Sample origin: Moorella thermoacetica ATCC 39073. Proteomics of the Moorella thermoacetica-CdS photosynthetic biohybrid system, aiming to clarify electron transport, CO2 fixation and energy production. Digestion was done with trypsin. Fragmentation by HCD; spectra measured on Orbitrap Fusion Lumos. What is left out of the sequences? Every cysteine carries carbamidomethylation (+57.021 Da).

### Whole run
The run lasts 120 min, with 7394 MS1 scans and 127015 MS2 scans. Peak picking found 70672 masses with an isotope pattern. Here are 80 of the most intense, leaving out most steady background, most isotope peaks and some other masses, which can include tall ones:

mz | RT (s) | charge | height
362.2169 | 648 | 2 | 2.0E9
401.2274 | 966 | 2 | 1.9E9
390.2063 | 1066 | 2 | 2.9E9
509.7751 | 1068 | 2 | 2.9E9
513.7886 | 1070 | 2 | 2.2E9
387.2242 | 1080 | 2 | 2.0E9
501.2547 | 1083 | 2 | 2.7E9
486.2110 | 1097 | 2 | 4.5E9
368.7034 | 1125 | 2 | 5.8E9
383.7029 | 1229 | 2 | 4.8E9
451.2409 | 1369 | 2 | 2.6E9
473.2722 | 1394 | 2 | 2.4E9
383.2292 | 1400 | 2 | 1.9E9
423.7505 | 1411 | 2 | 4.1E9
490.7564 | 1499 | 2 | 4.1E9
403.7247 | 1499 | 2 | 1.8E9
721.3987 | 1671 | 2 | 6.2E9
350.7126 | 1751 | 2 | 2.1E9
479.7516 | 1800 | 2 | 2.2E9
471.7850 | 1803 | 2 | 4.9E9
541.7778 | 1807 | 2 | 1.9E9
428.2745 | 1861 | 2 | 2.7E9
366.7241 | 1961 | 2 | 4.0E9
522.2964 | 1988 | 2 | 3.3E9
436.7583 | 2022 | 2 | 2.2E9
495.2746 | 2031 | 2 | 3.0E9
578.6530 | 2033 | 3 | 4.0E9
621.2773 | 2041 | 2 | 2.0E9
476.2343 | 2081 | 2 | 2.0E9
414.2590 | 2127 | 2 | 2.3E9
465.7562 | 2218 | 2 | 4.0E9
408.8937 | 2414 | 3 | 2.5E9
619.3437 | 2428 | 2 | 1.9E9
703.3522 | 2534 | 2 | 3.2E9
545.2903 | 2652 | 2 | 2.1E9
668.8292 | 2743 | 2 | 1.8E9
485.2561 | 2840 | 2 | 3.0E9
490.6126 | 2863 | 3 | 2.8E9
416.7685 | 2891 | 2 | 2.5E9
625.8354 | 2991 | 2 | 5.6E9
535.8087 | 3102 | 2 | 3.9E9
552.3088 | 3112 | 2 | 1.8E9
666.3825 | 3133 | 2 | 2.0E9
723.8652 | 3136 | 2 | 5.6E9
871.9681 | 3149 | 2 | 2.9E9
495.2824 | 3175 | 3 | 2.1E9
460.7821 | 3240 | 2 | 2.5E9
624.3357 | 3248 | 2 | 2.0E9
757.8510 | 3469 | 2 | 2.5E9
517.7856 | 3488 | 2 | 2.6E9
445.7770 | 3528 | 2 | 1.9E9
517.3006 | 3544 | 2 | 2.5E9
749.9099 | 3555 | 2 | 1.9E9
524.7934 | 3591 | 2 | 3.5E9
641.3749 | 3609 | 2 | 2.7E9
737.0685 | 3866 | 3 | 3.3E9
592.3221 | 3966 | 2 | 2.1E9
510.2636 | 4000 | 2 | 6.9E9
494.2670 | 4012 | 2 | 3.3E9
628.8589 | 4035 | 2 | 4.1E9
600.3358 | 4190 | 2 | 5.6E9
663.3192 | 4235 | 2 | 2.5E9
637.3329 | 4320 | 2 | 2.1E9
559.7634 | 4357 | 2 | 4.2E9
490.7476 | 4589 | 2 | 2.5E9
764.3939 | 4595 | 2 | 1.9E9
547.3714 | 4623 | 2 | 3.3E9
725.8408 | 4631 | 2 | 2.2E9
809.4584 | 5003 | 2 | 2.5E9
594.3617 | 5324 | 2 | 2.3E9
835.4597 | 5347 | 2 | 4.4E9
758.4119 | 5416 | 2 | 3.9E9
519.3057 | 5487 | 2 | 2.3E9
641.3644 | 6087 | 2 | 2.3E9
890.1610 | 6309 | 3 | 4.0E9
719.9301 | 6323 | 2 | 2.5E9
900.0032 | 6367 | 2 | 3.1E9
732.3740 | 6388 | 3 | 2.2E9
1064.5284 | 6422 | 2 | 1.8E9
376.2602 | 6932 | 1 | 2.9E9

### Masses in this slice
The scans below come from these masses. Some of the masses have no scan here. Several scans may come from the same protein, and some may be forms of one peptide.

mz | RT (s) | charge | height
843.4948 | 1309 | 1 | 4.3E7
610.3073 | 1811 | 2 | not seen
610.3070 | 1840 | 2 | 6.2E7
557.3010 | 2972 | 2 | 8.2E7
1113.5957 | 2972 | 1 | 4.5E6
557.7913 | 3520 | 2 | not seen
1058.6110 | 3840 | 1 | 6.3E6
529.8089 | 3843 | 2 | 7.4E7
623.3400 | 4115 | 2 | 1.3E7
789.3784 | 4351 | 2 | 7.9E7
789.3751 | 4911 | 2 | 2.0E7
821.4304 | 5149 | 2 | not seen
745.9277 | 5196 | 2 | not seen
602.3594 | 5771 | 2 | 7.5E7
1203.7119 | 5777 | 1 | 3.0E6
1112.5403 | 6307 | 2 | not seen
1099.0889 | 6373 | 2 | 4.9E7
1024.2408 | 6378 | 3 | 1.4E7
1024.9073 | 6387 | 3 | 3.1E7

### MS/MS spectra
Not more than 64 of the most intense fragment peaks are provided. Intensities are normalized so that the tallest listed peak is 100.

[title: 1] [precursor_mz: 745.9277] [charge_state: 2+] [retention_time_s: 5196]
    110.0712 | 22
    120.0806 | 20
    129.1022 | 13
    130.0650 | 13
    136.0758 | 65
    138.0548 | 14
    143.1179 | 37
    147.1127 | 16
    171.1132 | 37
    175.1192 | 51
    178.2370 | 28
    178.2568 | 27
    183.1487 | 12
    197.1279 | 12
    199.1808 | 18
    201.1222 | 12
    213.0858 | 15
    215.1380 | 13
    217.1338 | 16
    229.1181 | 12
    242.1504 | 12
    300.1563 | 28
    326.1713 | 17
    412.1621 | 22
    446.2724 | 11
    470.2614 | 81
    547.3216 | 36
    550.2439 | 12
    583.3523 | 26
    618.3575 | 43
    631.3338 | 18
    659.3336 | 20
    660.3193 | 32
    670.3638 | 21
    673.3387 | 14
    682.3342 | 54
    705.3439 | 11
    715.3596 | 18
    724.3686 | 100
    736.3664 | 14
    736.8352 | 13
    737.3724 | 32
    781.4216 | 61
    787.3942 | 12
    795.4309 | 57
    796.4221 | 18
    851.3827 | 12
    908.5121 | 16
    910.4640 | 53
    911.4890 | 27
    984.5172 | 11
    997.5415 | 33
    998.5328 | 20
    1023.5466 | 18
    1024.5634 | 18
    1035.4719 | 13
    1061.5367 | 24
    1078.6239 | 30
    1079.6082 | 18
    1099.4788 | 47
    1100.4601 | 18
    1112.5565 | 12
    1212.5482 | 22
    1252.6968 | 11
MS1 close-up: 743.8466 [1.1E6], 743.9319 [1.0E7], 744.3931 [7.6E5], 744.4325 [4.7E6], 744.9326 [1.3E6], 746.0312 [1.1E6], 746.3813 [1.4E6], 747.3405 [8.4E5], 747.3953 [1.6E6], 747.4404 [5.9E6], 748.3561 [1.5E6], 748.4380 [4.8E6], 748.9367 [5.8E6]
Sequence: AVEIGLLPDLPPEK 99%
From: Ferredoxin (Moth_1200, Q2RJ75)
Peak labels: y1-H2O (129.1022), a2 (143.1179), y1 (147.1127), b2 (171.1132), b3 (300.1563), internal LPD (326.1713), b5 (470.2614), b6 (583.3523), y7 (795.4309), b9 (908.5121), y10 (1078.6239)

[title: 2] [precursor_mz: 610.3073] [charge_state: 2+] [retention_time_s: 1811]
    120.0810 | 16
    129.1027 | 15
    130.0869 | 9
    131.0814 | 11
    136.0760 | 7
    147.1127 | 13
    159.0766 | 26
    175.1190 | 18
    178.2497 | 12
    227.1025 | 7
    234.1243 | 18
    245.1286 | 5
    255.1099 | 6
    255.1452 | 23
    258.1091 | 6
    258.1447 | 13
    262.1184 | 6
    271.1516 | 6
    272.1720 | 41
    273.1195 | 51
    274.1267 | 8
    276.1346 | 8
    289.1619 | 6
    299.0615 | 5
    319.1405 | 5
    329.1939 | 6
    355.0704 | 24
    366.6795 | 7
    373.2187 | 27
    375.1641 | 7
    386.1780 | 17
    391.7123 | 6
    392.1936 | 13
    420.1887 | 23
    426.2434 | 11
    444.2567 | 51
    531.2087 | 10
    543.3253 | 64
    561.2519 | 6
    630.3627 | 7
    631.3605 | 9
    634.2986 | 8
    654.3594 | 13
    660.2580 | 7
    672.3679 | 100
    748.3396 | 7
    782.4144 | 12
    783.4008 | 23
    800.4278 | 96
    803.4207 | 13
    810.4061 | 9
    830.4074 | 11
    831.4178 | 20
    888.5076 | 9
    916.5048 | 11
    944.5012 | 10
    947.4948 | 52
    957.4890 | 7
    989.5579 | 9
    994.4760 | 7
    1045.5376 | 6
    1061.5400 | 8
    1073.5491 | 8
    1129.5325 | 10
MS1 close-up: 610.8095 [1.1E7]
Sequence: TGNFQEVATPR 99%
From: Ferredoxin (Moth_1200, Q2RJ75)
Peak labels: immonium F (120.0810), a2 (131.0814), b2 (159.0766), y1 (175.1190), internal NF-CO (234.1243), b3-H2O (255.1099), y2-NH3 (255.1452), internal QE (258.1091), internal NF (262.1184), y2 (272.1720), b3 (273.1195), internal FQ (276.1346), internal GNF (319.1405), y3 (373.2187), y7-H2O++ (391.7123), a4 (392.1936), b4 (420.1887), y4-H2O (426.2434), y4 (444.2567), y5 (543.3253), y6-H2O (654.3594), b6-NH3 (660.2580), y6 (672.3679), y7-H2O (782.4144), y7-NH3 (783.4008), y7 (800.4278), y8 (947.4948), y9 (1061.5400)

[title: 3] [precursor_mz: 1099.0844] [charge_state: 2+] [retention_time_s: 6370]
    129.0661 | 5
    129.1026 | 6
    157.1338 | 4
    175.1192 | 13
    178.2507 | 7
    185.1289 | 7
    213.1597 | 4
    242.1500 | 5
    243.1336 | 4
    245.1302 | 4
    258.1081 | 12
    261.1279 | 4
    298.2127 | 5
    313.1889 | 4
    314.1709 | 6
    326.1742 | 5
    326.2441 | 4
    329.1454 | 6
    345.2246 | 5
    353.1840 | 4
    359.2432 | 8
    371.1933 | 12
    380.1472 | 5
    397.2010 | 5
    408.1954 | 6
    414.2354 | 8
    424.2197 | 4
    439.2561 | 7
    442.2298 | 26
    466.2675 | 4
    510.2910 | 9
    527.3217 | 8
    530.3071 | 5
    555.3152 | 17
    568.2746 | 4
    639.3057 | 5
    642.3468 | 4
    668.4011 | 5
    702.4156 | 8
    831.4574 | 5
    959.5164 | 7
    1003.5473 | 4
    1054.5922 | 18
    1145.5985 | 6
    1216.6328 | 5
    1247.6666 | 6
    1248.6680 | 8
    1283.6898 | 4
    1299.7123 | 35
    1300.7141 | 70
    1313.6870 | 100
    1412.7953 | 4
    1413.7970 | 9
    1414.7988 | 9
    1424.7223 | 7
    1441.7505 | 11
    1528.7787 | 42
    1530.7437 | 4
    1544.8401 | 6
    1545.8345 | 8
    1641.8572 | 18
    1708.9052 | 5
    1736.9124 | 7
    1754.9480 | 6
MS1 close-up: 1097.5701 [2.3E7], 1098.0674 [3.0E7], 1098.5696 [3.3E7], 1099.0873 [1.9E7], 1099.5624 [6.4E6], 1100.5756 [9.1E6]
Sequence: GAELALLSQPAWQETLELAR as its M+1 isotope 99%
From: Ferredoxin (Moth_1200, Q2RJ75)
Peak labels: b2 (129.0661), internal LA-CO (157.1338), y1 (175.1192), internal LA (185.1289), internal EL (243.1336), b3 (258.1081), internal LAL (298.2127), internal AEL (314.1709), b4-H2O (353.1840), y3 (359.2432), b4 (371.1933), a5 (414.2354), b5-H2O (424.2197), b5 (442.2298), a6 (527.3217), b6 (555.3152), b7 (668.4011), y6 (702.4156), y7 (831.4574), y8 (959.5164), y9 (1145.5985), y10 (1216.6328), y11 (1313.6870), y12-NH3 (1424.7223), y12 (1441.7505), y13 (1528.7787), y14 (1641.8572), b16 (1708.9052), y15 (1754.9480)

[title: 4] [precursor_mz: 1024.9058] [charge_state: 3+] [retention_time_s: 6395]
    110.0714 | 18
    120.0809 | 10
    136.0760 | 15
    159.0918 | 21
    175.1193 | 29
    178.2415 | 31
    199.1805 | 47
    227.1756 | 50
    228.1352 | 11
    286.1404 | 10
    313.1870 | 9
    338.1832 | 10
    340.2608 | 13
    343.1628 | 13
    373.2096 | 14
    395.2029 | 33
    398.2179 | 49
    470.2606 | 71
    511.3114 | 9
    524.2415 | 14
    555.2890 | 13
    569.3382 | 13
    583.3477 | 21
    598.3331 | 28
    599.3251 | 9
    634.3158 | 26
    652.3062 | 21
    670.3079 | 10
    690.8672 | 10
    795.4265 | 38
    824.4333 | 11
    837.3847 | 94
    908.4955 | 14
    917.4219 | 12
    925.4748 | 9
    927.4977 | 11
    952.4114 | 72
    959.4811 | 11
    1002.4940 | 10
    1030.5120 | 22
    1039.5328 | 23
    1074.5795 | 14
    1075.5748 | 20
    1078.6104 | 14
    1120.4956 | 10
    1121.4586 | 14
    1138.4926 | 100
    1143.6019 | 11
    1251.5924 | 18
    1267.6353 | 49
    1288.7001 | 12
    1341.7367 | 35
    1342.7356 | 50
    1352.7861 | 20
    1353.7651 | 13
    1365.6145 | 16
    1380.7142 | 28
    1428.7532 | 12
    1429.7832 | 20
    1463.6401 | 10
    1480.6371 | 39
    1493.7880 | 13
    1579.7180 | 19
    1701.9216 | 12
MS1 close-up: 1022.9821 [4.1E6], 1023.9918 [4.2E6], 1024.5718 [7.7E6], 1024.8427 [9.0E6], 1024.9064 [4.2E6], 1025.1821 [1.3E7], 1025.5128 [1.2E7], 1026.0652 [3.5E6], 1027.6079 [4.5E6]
Sequence: IIIAGGFGNYLHIPNAVEIGLLPDLPPEK as its M+2 isotope 80%
From: Ferredoxin (Moth_1200, Q2RJ75), if the peptide is right
Peak labels: immonium H (110.0714), immonium F (120.0809), immonium Y (136.0760), a2 (199.1805), b2 (227.1756), b3 (340.2608), y3 (373.2096), y7++ (398.2179), y4 (470.2606), y5 (583.3477), y7 (795.4265), y8 (908.4955), y10 (1078.6104), y16 (1701.9216)

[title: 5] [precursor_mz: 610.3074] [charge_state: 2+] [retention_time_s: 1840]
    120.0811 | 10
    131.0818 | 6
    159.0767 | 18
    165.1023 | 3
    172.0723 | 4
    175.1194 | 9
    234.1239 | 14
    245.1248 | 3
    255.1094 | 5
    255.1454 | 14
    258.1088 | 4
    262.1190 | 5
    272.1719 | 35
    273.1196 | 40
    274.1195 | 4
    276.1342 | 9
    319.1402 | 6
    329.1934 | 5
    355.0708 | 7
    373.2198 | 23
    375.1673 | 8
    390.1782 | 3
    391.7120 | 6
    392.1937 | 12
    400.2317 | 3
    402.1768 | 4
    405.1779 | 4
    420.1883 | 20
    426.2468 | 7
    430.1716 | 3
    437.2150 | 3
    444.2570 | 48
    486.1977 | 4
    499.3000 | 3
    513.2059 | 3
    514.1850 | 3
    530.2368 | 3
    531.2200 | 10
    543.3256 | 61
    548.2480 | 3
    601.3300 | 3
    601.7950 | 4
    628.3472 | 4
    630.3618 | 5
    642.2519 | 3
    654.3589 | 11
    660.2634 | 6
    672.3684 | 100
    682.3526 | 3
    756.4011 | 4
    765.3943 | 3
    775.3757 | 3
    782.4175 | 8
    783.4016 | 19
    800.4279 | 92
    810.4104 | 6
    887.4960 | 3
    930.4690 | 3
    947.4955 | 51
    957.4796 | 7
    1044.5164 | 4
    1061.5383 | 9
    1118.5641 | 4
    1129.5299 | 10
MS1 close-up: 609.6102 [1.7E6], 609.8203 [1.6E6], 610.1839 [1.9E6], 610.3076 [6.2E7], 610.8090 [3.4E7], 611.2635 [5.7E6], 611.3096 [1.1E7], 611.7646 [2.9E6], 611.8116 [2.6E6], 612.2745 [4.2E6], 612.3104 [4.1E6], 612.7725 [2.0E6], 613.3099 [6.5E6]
The same precursor as scan 2 and at about the same time. The peaks in common include that scan's y2, y3, y4, y5, y6, y7, y8 and y9.
Sequence: TGNFQEVATPR 99%
From: Ferredoxin (Moth_1200, Q2RJ75)
Peak labels: immonium F (120.0811), a2 (131.0818), b2 (159.0767), internal GN (172.0723), y1 (175.1194), internal NF-CO (234.1239), a3 (245.1248), b3-H2O (255.1094), y2-NH3 (255.1454), internal QE (258.1088), internal NF (262.1190), y2 (272.1719), b3 (273.1196), internal FQ (276.1342), internal GNF (319.1402), y3 (373.2198), internal NFQ (390.1782), y7-H2O++ (391.7120), a4 (392.1937), b4-H2O (402.1768), internal FQE (405.1779), b4 (420.1883), y4-H2O (426.2468), y4 (444.2570), b5-H2O (530.2368), b5-NH3 (531.2200), y5 (543.3256), b5 (548.2480), p-NH3++ (601.7950), y6-H2O (654.3589), b6-NH3 (660.2634), y6 (672.3684), y7-H2O (782.4175), y7-NH3 (783.4016), y7 (800.4279), y8-NH3 (930.4690), y8 (947.4955), y9-NH3 (1044.5164), y9 (1061.5383), y10 (1118.5641)

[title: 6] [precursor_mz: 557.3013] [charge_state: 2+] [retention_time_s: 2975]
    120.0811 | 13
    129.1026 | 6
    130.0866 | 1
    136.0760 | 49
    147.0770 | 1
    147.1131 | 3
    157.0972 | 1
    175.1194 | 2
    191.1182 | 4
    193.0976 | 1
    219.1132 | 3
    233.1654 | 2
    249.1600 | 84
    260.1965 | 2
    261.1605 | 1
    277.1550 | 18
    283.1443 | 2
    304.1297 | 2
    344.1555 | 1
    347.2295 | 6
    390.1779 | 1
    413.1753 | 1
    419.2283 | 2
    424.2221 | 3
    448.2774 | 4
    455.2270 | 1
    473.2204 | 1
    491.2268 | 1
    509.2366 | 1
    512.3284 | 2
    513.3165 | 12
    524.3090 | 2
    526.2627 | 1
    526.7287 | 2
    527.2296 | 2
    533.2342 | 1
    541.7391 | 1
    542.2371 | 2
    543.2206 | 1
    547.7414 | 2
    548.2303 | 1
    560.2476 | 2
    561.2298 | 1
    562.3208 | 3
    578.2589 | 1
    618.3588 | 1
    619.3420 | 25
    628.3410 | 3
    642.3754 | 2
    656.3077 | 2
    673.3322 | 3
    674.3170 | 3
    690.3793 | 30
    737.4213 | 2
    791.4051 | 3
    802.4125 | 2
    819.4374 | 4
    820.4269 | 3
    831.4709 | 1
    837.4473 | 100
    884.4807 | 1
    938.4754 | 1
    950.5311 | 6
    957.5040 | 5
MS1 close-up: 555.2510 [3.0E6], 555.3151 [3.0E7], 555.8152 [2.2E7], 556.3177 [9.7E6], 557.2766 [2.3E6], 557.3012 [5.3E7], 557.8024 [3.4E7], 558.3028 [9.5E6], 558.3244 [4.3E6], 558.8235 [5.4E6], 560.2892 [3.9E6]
Sequence: YIFAGNTSLK 99%
From: Ferredoxin (Moth_1200, Q2RJ75)
Peak labels: immonium F (120.0811), y1-H2O (129.1026), y1-NH3 (130.0866), immonium Y (136.0760), y1 (147.1131), internal FA-CO (191.1182), internal FA (219.1132), internal IF-CO (233.1654), a2 (249.1600), y2 (260.1965), internal IF (261.1605), b2 (277.1550), internal AGNT (344.1555), y3 (347.2295), internal FAGN (390.1779), y8++ (419.2283), b3 (424.2221), y4 (448.2774), y5 (562.3208), y6 (619.3420), y7 (690.3793), y8-H2O (819.4374), y8-NH3 (820.4269), y8 (837.4473), y9 (950.5311)
Probably mixed in: SSFYDPQLR, charge 2, m/z 556.77; its peaks: y1 (175.1194), y4 (513.3165), y5 (628.3410), y6 (791.4051), y7 (938.4754)

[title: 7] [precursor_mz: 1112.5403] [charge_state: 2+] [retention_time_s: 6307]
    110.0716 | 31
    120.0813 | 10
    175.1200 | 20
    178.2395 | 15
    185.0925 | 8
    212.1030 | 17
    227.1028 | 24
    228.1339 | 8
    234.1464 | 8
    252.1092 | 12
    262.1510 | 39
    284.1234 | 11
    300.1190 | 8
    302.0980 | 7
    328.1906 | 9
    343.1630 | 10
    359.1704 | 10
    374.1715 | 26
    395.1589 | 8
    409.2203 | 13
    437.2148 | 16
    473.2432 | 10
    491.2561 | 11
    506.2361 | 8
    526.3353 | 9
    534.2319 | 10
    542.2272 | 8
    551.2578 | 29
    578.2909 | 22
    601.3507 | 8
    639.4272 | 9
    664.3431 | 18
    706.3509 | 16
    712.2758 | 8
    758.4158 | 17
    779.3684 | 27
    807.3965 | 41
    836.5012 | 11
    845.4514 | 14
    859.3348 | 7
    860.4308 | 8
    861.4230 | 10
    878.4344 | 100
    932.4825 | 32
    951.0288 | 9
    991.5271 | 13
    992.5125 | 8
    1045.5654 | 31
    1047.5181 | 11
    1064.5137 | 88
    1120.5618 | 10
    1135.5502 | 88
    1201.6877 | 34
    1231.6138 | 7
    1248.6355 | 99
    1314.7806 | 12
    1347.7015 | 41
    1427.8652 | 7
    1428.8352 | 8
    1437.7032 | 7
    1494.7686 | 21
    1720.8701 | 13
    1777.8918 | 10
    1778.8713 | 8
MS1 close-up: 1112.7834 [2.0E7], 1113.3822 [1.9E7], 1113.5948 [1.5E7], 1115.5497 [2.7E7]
Sequence: TTDEGPEFVLAWATQSSTQR 90%
From: Ferredoxin (Moth_1200, Q2RJ75)
Peak labels: immonium F (120.0813), y1 (175.1200), b2-H2O (185.0925), internal PE (227.1028), internal EGP (284.1234), b3-H2O (300.1190), internal DEG (302.0980), internal WAT (359.1704), internal PEF (374.1715), y4-H2O (473.2432), y4 (491.2561), y5 (578.2909), y6 (706.3509), b7-H2O (712.2758), y7 (807.3965), y8-H2O (860.4308), y8 (878.4344), y9 (1064.5137), y10 (1135.5502), y11-NH3 (1231.6138), y11 (1248.6355), y12 (1347.7015), y13 (1494.7686), y15 (1720.8701), y16 (1777.8918)

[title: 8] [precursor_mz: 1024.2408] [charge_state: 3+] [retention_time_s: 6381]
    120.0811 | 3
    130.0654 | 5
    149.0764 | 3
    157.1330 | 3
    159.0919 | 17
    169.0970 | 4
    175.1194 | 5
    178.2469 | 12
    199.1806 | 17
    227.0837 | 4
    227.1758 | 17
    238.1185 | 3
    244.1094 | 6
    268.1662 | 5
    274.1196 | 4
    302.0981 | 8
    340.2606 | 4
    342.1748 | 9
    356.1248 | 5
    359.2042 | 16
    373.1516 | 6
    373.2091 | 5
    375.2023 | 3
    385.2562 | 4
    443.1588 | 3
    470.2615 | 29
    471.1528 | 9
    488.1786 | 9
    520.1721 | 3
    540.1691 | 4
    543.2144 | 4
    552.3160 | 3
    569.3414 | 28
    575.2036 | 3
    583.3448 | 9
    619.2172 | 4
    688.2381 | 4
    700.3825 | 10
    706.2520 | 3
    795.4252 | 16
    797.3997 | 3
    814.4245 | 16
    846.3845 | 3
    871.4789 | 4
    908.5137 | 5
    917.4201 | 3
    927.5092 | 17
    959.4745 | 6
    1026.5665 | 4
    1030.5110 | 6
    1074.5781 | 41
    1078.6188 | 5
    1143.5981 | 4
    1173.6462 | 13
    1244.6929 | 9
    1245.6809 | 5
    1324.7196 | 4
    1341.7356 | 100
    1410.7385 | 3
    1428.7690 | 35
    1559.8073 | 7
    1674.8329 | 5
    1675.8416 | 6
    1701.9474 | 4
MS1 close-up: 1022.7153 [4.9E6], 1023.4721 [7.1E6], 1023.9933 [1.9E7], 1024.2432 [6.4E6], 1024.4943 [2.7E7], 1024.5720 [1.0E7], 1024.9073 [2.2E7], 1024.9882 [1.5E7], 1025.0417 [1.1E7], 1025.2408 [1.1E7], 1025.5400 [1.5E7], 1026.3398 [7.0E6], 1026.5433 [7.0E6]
Sequence: IIIAGGFGNYLHIPNAVEIGLLPDLPPEK 90%
From: Ferredoxin (Moth_1200, Q2RJ75)
Peak labels: immonium F (120.0811), a2 (199.1806), b2 (227.1758), b3 (340.2606), y3 (373.2091), y4 (470.2615), y5 (583.3448), y7 (795.4252), y8 (908.5137), y10 (1078.6188), b24++ (1244.6929), y16 (1701.9474)

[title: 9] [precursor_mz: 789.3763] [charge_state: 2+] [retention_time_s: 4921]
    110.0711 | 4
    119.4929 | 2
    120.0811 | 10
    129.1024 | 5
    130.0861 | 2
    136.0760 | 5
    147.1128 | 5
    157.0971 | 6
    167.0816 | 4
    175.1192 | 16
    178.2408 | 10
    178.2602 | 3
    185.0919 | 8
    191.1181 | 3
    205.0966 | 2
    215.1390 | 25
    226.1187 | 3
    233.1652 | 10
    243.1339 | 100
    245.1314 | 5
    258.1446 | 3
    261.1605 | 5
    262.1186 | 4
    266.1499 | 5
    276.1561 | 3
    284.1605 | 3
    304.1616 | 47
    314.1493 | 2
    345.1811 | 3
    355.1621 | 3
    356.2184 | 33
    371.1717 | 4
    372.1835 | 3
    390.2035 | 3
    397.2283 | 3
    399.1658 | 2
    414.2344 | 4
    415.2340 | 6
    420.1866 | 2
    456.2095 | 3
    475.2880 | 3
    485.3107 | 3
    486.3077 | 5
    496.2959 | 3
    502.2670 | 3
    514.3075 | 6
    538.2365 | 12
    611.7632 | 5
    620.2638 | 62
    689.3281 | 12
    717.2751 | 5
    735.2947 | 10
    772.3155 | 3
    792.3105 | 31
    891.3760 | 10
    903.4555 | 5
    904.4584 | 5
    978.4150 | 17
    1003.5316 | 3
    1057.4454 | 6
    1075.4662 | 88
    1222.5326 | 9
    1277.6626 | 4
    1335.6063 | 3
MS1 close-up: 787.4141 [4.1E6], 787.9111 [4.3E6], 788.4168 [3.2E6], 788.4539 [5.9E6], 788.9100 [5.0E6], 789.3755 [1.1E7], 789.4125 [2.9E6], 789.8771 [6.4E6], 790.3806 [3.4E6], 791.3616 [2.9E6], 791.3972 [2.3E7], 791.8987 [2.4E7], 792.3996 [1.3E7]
Sequence: LELFPSVGN[+0.9840]GSGDER 99%
From: Ferredoxin (Moth_1200, Q2RJ75)
Peak labels: immonium F (120.0811), internal VG-CO (129.1024), internal VG (157.0971), internal PS-H2O (167.0816), y1 (175.1192), internal PS (185.0919), a2 (215.1390), internal LF-CO (233.1652), b2 (243.1339), internal LF (261.1605), internal PSV-H2O (266.1499), internal PSV (284.1605), y2 (304.1616), b3 (356.2184), internal ELF (390.2035), internal PSVGN[+0.9840] (456.2095), y11++ (538.2365), y6 (620.2638), y7-H2O (717.2751), y7 (735.2947), y8 (792.3105), y9 (891.3760), y10 (978.4150), y11-H2O (1057.4454), y11 (1075.4662), y12 (1222.5326), y13 (1335.6063)

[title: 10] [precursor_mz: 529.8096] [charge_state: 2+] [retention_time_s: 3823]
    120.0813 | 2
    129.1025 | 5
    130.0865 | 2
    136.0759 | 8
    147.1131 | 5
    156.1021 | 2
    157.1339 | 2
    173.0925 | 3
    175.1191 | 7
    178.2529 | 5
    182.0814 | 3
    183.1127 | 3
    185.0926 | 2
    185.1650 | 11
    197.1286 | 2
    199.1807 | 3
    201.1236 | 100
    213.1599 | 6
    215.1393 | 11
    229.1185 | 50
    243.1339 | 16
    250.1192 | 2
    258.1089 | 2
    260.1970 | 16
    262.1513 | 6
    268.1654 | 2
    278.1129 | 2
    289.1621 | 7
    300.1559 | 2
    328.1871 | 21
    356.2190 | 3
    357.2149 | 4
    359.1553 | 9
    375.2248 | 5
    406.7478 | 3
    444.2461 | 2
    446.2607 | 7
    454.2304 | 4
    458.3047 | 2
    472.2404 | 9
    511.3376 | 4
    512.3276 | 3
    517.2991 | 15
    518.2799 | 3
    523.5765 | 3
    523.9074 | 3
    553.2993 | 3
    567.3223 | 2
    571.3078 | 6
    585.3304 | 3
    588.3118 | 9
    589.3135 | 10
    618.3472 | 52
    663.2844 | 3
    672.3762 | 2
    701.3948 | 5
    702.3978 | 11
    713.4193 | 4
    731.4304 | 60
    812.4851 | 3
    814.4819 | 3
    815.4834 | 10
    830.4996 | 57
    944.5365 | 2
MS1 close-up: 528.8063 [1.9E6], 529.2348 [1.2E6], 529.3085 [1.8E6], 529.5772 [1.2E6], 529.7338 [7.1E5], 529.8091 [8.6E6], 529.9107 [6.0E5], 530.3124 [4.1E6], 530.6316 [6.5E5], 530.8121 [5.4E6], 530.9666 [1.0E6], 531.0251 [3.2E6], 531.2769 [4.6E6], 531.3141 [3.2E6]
Sequence: DIVLTAADIK 99%
From: Ferredoxin (Moth_1200, Q2RJ75)
Peak labels: y1-H2O (129.1025), y1-NH3 (130.0865), y1 (147.1131), internal TA (173.0925), internal IV-CO (185.1650), internal LT-H2O (197.1286), a2 (201.1236), internal IV (213.1599), internal LT (215.1393), b2 (229.1185), internal AAD (258.1089), y2 (260.1970), internal ADI (300.1559), b3 (328.1871), y3-H2O (357.2149), internal TAAD (359.1553), y3 (375.2248), y8-H2O++ (406.7478), y4 (446.2607), y5 (517.2991), y6 (618.3472), y7-H2O (713.4193), y7 (731.4304), y8-H2O (812.4851), y8 (830.4996)
Probably mixed in: LEIIALDNR, charge 2, m/z 528.81; its peaks: y1 (175.1191), b2 (243.1339), y2 (289.1621), b3 (356.2190), y5 (588.3118), y6 (701.3948), y7 (814.4819)

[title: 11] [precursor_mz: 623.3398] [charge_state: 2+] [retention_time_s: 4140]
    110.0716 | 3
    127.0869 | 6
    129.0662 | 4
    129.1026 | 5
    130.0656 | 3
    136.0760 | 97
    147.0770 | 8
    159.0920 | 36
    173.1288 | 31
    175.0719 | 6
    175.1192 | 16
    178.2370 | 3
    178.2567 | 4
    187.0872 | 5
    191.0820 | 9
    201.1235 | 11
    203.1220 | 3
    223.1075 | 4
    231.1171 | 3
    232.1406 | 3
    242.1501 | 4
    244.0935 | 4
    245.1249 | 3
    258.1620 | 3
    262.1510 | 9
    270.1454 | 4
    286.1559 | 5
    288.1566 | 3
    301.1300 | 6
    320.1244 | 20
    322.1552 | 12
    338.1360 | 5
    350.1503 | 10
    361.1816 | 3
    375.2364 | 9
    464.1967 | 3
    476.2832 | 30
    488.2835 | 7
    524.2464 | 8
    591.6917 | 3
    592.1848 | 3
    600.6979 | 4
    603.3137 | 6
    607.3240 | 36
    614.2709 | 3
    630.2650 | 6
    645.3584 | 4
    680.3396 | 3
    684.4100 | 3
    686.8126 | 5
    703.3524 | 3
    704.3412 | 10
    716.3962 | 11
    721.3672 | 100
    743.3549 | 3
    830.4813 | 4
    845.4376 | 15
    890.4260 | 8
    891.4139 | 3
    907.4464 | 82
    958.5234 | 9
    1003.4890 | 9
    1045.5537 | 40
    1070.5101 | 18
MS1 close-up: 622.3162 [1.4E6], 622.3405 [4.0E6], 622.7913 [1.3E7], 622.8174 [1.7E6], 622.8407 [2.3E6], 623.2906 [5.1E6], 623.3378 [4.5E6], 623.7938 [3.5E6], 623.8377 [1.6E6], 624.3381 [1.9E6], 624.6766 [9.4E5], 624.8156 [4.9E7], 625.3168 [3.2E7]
Sequence: TVSLEIDAIER 99%
From: Ferredoxin (Moth_1200, Q2RJ75)
Peak labels: a2 (173.1288), y1 (175.1192), b2 (201.1235), b3-H2O (270.1454), b3 (288.1566), y4 (488.2835), y5 (603.3137), y6 (716.3962), y7 (845.4376), y8 (958.5234), y9 (1045.5537)

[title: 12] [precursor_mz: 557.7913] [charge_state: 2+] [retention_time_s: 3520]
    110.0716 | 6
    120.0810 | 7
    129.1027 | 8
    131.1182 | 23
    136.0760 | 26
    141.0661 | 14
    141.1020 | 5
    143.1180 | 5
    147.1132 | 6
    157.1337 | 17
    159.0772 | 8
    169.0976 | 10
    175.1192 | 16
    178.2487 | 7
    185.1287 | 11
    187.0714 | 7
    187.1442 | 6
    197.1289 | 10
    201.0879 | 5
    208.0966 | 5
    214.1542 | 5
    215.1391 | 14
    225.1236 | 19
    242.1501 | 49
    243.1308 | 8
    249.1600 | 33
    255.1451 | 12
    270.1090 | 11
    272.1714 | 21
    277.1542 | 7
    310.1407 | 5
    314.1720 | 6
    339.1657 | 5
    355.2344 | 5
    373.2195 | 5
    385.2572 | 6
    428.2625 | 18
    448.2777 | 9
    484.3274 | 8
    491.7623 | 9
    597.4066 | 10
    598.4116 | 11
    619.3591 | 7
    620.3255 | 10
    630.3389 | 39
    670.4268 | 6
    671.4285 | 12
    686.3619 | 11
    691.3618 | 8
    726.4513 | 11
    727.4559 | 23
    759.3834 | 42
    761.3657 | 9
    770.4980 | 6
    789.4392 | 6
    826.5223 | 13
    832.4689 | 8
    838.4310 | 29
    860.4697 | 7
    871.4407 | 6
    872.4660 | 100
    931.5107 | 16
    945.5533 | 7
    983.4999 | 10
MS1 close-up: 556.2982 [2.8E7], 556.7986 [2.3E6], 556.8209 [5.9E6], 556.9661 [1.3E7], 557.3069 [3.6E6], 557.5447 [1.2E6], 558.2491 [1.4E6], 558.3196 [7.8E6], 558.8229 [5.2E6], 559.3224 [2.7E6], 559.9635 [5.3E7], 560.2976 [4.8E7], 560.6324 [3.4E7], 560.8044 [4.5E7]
Compared with scan 6, the neutral mass is about 0.98 Da heavier. Recurring here: scan 6's b2, y1 and y4. Shifted by that mass: that scan's y6 to 620.3255, y7 to 691.3618, y8 to 838.4310.
Sequence: YIFAGN[+0.9840]TSLK 75%
From: Ferredoxin (Moth_1200, Q2RJ75), if the peptide is right
Peak labels: immonium F (120.0810), y1-H2O (129.1027), immonium Y (136.0760), y1 (147.1132), a2 (249.1600), b2 (277.1542), y4 (448.2777), y6 (620.3255), y7 (691.3618), y8 (838.4310)

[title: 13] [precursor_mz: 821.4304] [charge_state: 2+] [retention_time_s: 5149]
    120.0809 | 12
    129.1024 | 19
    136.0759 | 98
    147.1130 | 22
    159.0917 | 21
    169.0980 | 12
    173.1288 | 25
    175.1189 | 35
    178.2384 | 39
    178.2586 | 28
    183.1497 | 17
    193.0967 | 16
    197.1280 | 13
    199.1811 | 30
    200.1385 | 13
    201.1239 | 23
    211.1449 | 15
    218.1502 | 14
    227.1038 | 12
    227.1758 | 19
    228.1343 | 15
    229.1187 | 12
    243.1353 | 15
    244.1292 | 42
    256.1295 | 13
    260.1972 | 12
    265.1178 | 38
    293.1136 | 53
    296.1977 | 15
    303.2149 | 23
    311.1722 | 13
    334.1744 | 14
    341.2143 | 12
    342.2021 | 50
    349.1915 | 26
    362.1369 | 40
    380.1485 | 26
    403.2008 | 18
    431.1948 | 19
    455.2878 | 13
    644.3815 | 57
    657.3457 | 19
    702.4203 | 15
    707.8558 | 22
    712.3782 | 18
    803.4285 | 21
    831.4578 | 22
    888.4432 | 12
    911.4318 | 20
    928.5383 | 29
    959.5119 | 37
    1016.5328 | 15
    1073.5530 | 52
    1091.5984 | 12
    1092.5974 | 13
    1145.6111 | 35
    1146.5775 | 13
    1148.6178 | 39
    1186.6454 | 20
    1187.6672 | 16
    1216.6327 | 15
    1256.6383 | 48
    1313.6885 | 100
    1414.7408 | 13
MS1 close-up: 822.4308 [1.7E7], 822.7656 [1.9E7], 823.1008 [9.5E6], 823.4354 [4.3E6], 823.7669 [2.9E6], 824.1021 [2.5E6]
Sequence: LSQPAWQETLELAR 98%
From: Ferredoxin (Moth_1200, Q2RJ75)
Peak labels: immonium W (159.0917), a2 (173.1288), y1 (175.1189), b2 (201.1239), b3-H2O (311.1722), y11++ (657.3457), y6 (702.4203), y12-H2O++ (712.3782), y7 (831.4578), y8 (959.5119), y10 (1216.6327), y11 (1313.6885)
Probably mixed in: YESLGYGNLPVVMAK, charge 2, m/z 820.92; its peaks: y1 (147.1130), y2 (218.1502), b2 (293.1136), y3 (349.1915), b3 (380.1485), y6 (644.3815), y10 (1091.5984), y11 (1148.6178)

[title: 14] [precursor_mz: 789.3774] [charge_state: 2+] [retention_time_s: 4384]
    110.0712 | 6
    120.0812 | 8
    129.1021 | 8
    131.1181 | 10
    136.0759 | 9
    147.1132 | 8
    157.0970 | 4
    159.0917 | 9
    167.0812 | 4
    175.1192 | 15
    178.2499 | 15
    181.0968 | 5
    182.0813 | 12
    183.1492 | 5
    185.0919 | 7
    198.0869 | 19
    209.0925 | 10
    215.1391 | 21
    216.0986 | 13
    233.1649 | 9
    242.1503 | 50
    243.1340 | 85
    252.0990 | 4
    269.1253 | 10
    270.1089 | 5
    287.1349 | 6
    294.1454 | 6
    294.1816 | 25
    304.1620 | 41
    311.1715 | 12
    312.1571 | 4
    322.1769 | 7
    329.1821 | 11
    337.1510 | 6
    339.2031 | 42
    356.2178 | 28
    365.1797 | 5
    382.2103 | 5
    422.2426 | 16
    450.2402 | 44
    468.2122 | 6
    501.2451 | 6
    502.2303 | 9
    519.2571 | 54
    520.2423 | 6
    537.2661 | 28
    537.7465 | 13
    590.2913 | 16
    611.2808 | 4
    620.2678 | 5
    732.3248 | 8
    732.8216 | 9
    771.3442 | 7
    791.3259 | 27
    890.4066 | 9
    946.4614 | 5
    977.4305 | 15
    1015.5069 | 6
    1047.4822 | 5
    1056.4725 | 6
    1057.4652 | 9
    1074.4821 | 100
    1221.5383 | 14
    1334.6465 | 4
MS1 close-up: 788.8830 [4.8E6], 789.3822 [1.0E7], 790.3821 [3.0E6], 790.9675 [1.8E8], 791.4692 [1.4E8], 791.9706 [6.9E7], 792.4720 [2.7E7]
Sequence: LELFPSVGNGSGDER as its M+1 isotope 90%
From: Ferredoxin (Moth_1200, Q2RJ75)
Peak labels: immonium F (120.0812), internal VG-CO (129.1021), internal VG (157.0970), internal PS-H2O (167.0812), y1 (175.1192), internal PS (185.0919), a2 (215.1391), b2 (243.1340), y2-NH3 (287.1349), y2 (304.1620), b3 (356.2178), y11++ (537.7465), y12++ (611.2808), y6 (620.2678), y8 (791.3259), y9 (890.4066), y10 (977.4305), y11-H2O (1056.4725), y11-NH3 (1057.4652), y11 (1074.4821), y12 (1221.5383), y13 (1334.6465)

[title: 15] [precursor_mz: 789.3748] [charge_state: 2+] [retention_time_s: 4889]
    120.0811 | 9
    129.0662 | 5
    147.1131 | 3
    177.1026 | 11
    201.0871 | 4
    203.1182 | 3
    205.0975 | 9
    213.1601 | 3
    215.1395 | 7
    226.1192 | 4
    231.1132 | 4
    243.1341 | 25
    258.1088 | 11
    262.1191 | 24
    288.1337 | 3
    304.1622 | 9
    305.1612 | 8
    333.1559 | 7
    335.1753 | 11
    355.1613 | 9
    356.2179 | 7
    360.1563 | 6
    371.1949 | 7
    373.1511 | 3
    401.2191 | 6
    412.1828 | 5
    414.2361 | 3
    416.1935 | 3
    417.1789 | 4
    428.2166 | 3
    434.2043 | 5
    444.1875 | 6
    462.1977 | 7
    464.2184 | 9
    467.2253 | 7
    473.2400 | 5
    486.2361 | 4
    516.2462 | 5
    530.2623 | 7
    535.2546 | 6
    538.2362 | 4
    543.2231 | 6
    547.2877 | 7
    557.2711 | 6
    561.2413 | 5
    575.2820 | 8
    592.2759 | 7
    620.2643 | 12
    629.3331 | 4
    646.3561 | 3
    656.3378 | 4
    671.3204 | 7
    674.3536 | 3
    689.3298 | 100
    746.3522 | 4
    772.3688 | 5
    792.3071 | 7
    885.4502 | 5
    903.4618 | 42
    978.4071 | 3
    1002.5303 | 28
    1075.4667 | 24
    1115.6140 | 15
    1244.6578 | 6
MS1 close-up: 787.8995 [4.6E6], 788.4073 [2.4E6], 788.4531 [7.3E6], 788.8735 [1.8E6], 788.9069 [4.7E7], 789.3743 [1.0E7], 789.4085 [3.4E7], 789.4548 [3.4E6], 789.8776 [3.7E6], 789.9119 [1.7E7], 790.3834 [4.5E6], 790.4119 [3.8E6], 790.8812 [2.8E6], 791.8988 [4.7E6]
Same precursor as scan 9. The peaks in common include scan 9's b2, b3, y2, y6, y8, y10, y11 and y11++.
Sequence: LELFPSVGN[+0.9840]GSGDER 98%
From: Ferredoxin (Moth_1200, Q2RJ75)
Peak labels: immonium F (120.0811), a2 (215.1395), b2 (243.1341), y2 (304.1622), b3 (356.2179), y11++ (538.2362), y6 (620.2643), y8 (792.3071), y10 (978.4071), y11 (1075.4667)

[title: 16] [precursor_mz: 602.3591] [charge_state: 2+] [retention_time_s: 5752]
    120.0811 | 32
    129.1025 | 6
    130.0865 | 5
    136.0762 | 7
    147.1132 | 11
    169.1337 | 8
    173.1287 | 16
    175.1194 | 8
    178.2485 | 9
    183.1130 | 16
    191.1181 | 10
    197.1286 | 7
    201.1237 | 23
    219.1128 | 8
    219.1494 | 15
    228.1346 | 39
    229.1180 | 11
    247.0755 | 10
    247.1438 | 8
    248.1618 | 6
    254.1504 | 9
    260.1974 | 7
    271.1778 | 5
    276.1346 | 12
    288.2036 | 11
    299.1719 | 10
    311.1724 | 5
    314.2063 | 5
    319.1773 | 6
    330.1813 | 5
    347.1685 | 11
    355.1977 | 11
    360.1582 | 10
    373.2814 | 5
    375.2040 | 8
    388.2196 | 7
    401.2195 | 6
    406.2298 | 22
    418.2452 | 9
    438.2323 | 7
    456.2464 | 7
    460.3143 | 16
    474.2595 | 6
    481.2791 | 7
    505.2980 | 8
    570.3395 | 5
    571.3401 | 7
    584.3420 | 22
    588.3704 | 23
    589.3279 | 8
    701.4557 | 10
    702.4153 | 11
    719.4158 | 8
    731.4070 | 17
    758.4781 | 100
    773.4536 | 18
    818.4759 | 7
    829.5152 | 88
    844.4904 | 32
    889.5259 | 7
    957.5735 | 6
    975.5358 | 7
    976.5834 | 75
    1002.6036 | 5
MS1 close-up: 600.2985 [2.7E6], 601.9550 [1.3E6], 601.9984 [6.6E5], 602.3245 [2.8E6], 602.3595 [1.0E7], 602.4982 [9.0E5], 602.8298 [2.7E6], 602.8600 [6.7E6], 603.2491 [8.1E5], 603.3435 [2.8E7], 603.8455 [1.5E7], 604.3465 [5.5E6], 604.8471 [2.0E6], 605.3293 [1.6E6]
Sequence: GAVFAGIQSLLK 99%
From: Ferredoxin (Moth_1200, Q2RJ75)
Peak labels: immonium F (120.0811), y1-H2O (129.1025), y1-NH3 (130.0865), y1 (147.1132), internal FA-CO (191.1181), internal FA (219.1128), internal VF-CO (219.1494), b3 (228.1346), internal VF (247.1438), y2 (260.1974), internal FAG (276.1346), internal GIQ (299.1719), y3 (373.2814), b4 (375.2040), y4 (460.3143), y5-NH3 (571.3401), y5 (588.3704), y6 (701.4557), y7 (758.4781), y8 (829.5152), y9 (976.5834)
Probably mixed in: SILAVMGLGITK, charge 2, m/z 601.86; its peaks: b2 (201.1237), y2 (248.1618), b3 (314.2063), y7 (719.4158), y8 (818.4759), y10 (1002.6036)

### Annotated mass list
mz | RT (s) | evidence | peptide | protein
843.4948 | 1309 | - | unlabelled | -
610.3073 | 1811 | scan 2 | TGNFQEVATPR | Ferredoxin (Q2RJ75)
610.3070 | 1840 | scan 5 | TGNFQEVATPR | Ferredoxin (Q2RJ75)
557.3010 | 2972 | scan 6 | YIFAGNTSLK | Ferredoxin (Q2RJ75)
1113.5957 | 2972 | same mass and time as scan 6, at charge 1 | YIFAGNTSLK | Ferredoxin (Q2RJ75)
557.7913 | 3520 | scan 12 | YIFAGN[+0.9840]TSLK (uncertain) | Ferredoxin (Q2RJ75), if the peptide is right
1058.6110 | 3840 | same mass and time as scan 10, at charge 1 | DIVLTAADIK | Ferredoxin (Q2RJ75)
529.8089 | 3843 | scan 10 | DIVLTAADIK | Ferredoxin (Q2RJ75)
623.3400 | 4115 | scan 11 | TVSLEIDAIER | Ferredoxin (Q2RJ75)
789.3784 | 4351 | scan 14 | LELFPSVGNGSGDER as its M+1 isotope | Ferredoxin (Q2RJ75)
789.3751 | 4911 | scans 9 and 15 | LELFPSVGN[+0.9840]GSGDER | Ferredoxin (Q2RJ75)
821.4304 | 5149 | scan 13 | LSQPAWQETLELAR | Ferredoxin (Q2RJ75)
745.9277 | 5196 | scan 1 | AVEIGLLPDLPPEK | Ferredoxin (Q2RJ75)
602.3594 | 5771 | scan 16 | GAVFAGIQSLLK | Ferredoxin (Q2RJ75)
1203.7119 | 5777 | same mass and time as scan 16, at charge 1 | GAVFAGIQSLLK | Ferredoxin (Q2RJ75)
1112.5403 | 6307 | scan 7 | TTDEGPEFVLAWATQSSTQR | Ferredoxin (Q2RJ75)
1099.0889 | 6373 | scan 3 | GAELALLSQPAWQETLELAR as its M+1 isotope | Ferredoxin (Q2RJ75)
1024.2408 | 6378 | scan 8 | IIIAGGFGNYLHIPNAVEIGLLPDLPPEK | Ferredoxin (Q2RJ75)
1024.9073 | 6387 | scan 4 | IIIAGGFGNYLHIPNAVEIGLLPDLPPEK as its M+2 isotope (uncertain) | Ferredoxin (Q2RJ75), if the peptide is right

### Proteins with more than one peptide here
- Scans 1, 2, 3, 5, 6, 7, 8, 9, 10, 11, 13, 14, 15 and 16: 11 peptides of Ferredoxin (Moth_1200, Q2RJ75). These scans cover residues 460-470, 473-502, 509-590 and 618-632 of its 635 residues. Scans 4 and 12 may belong here too.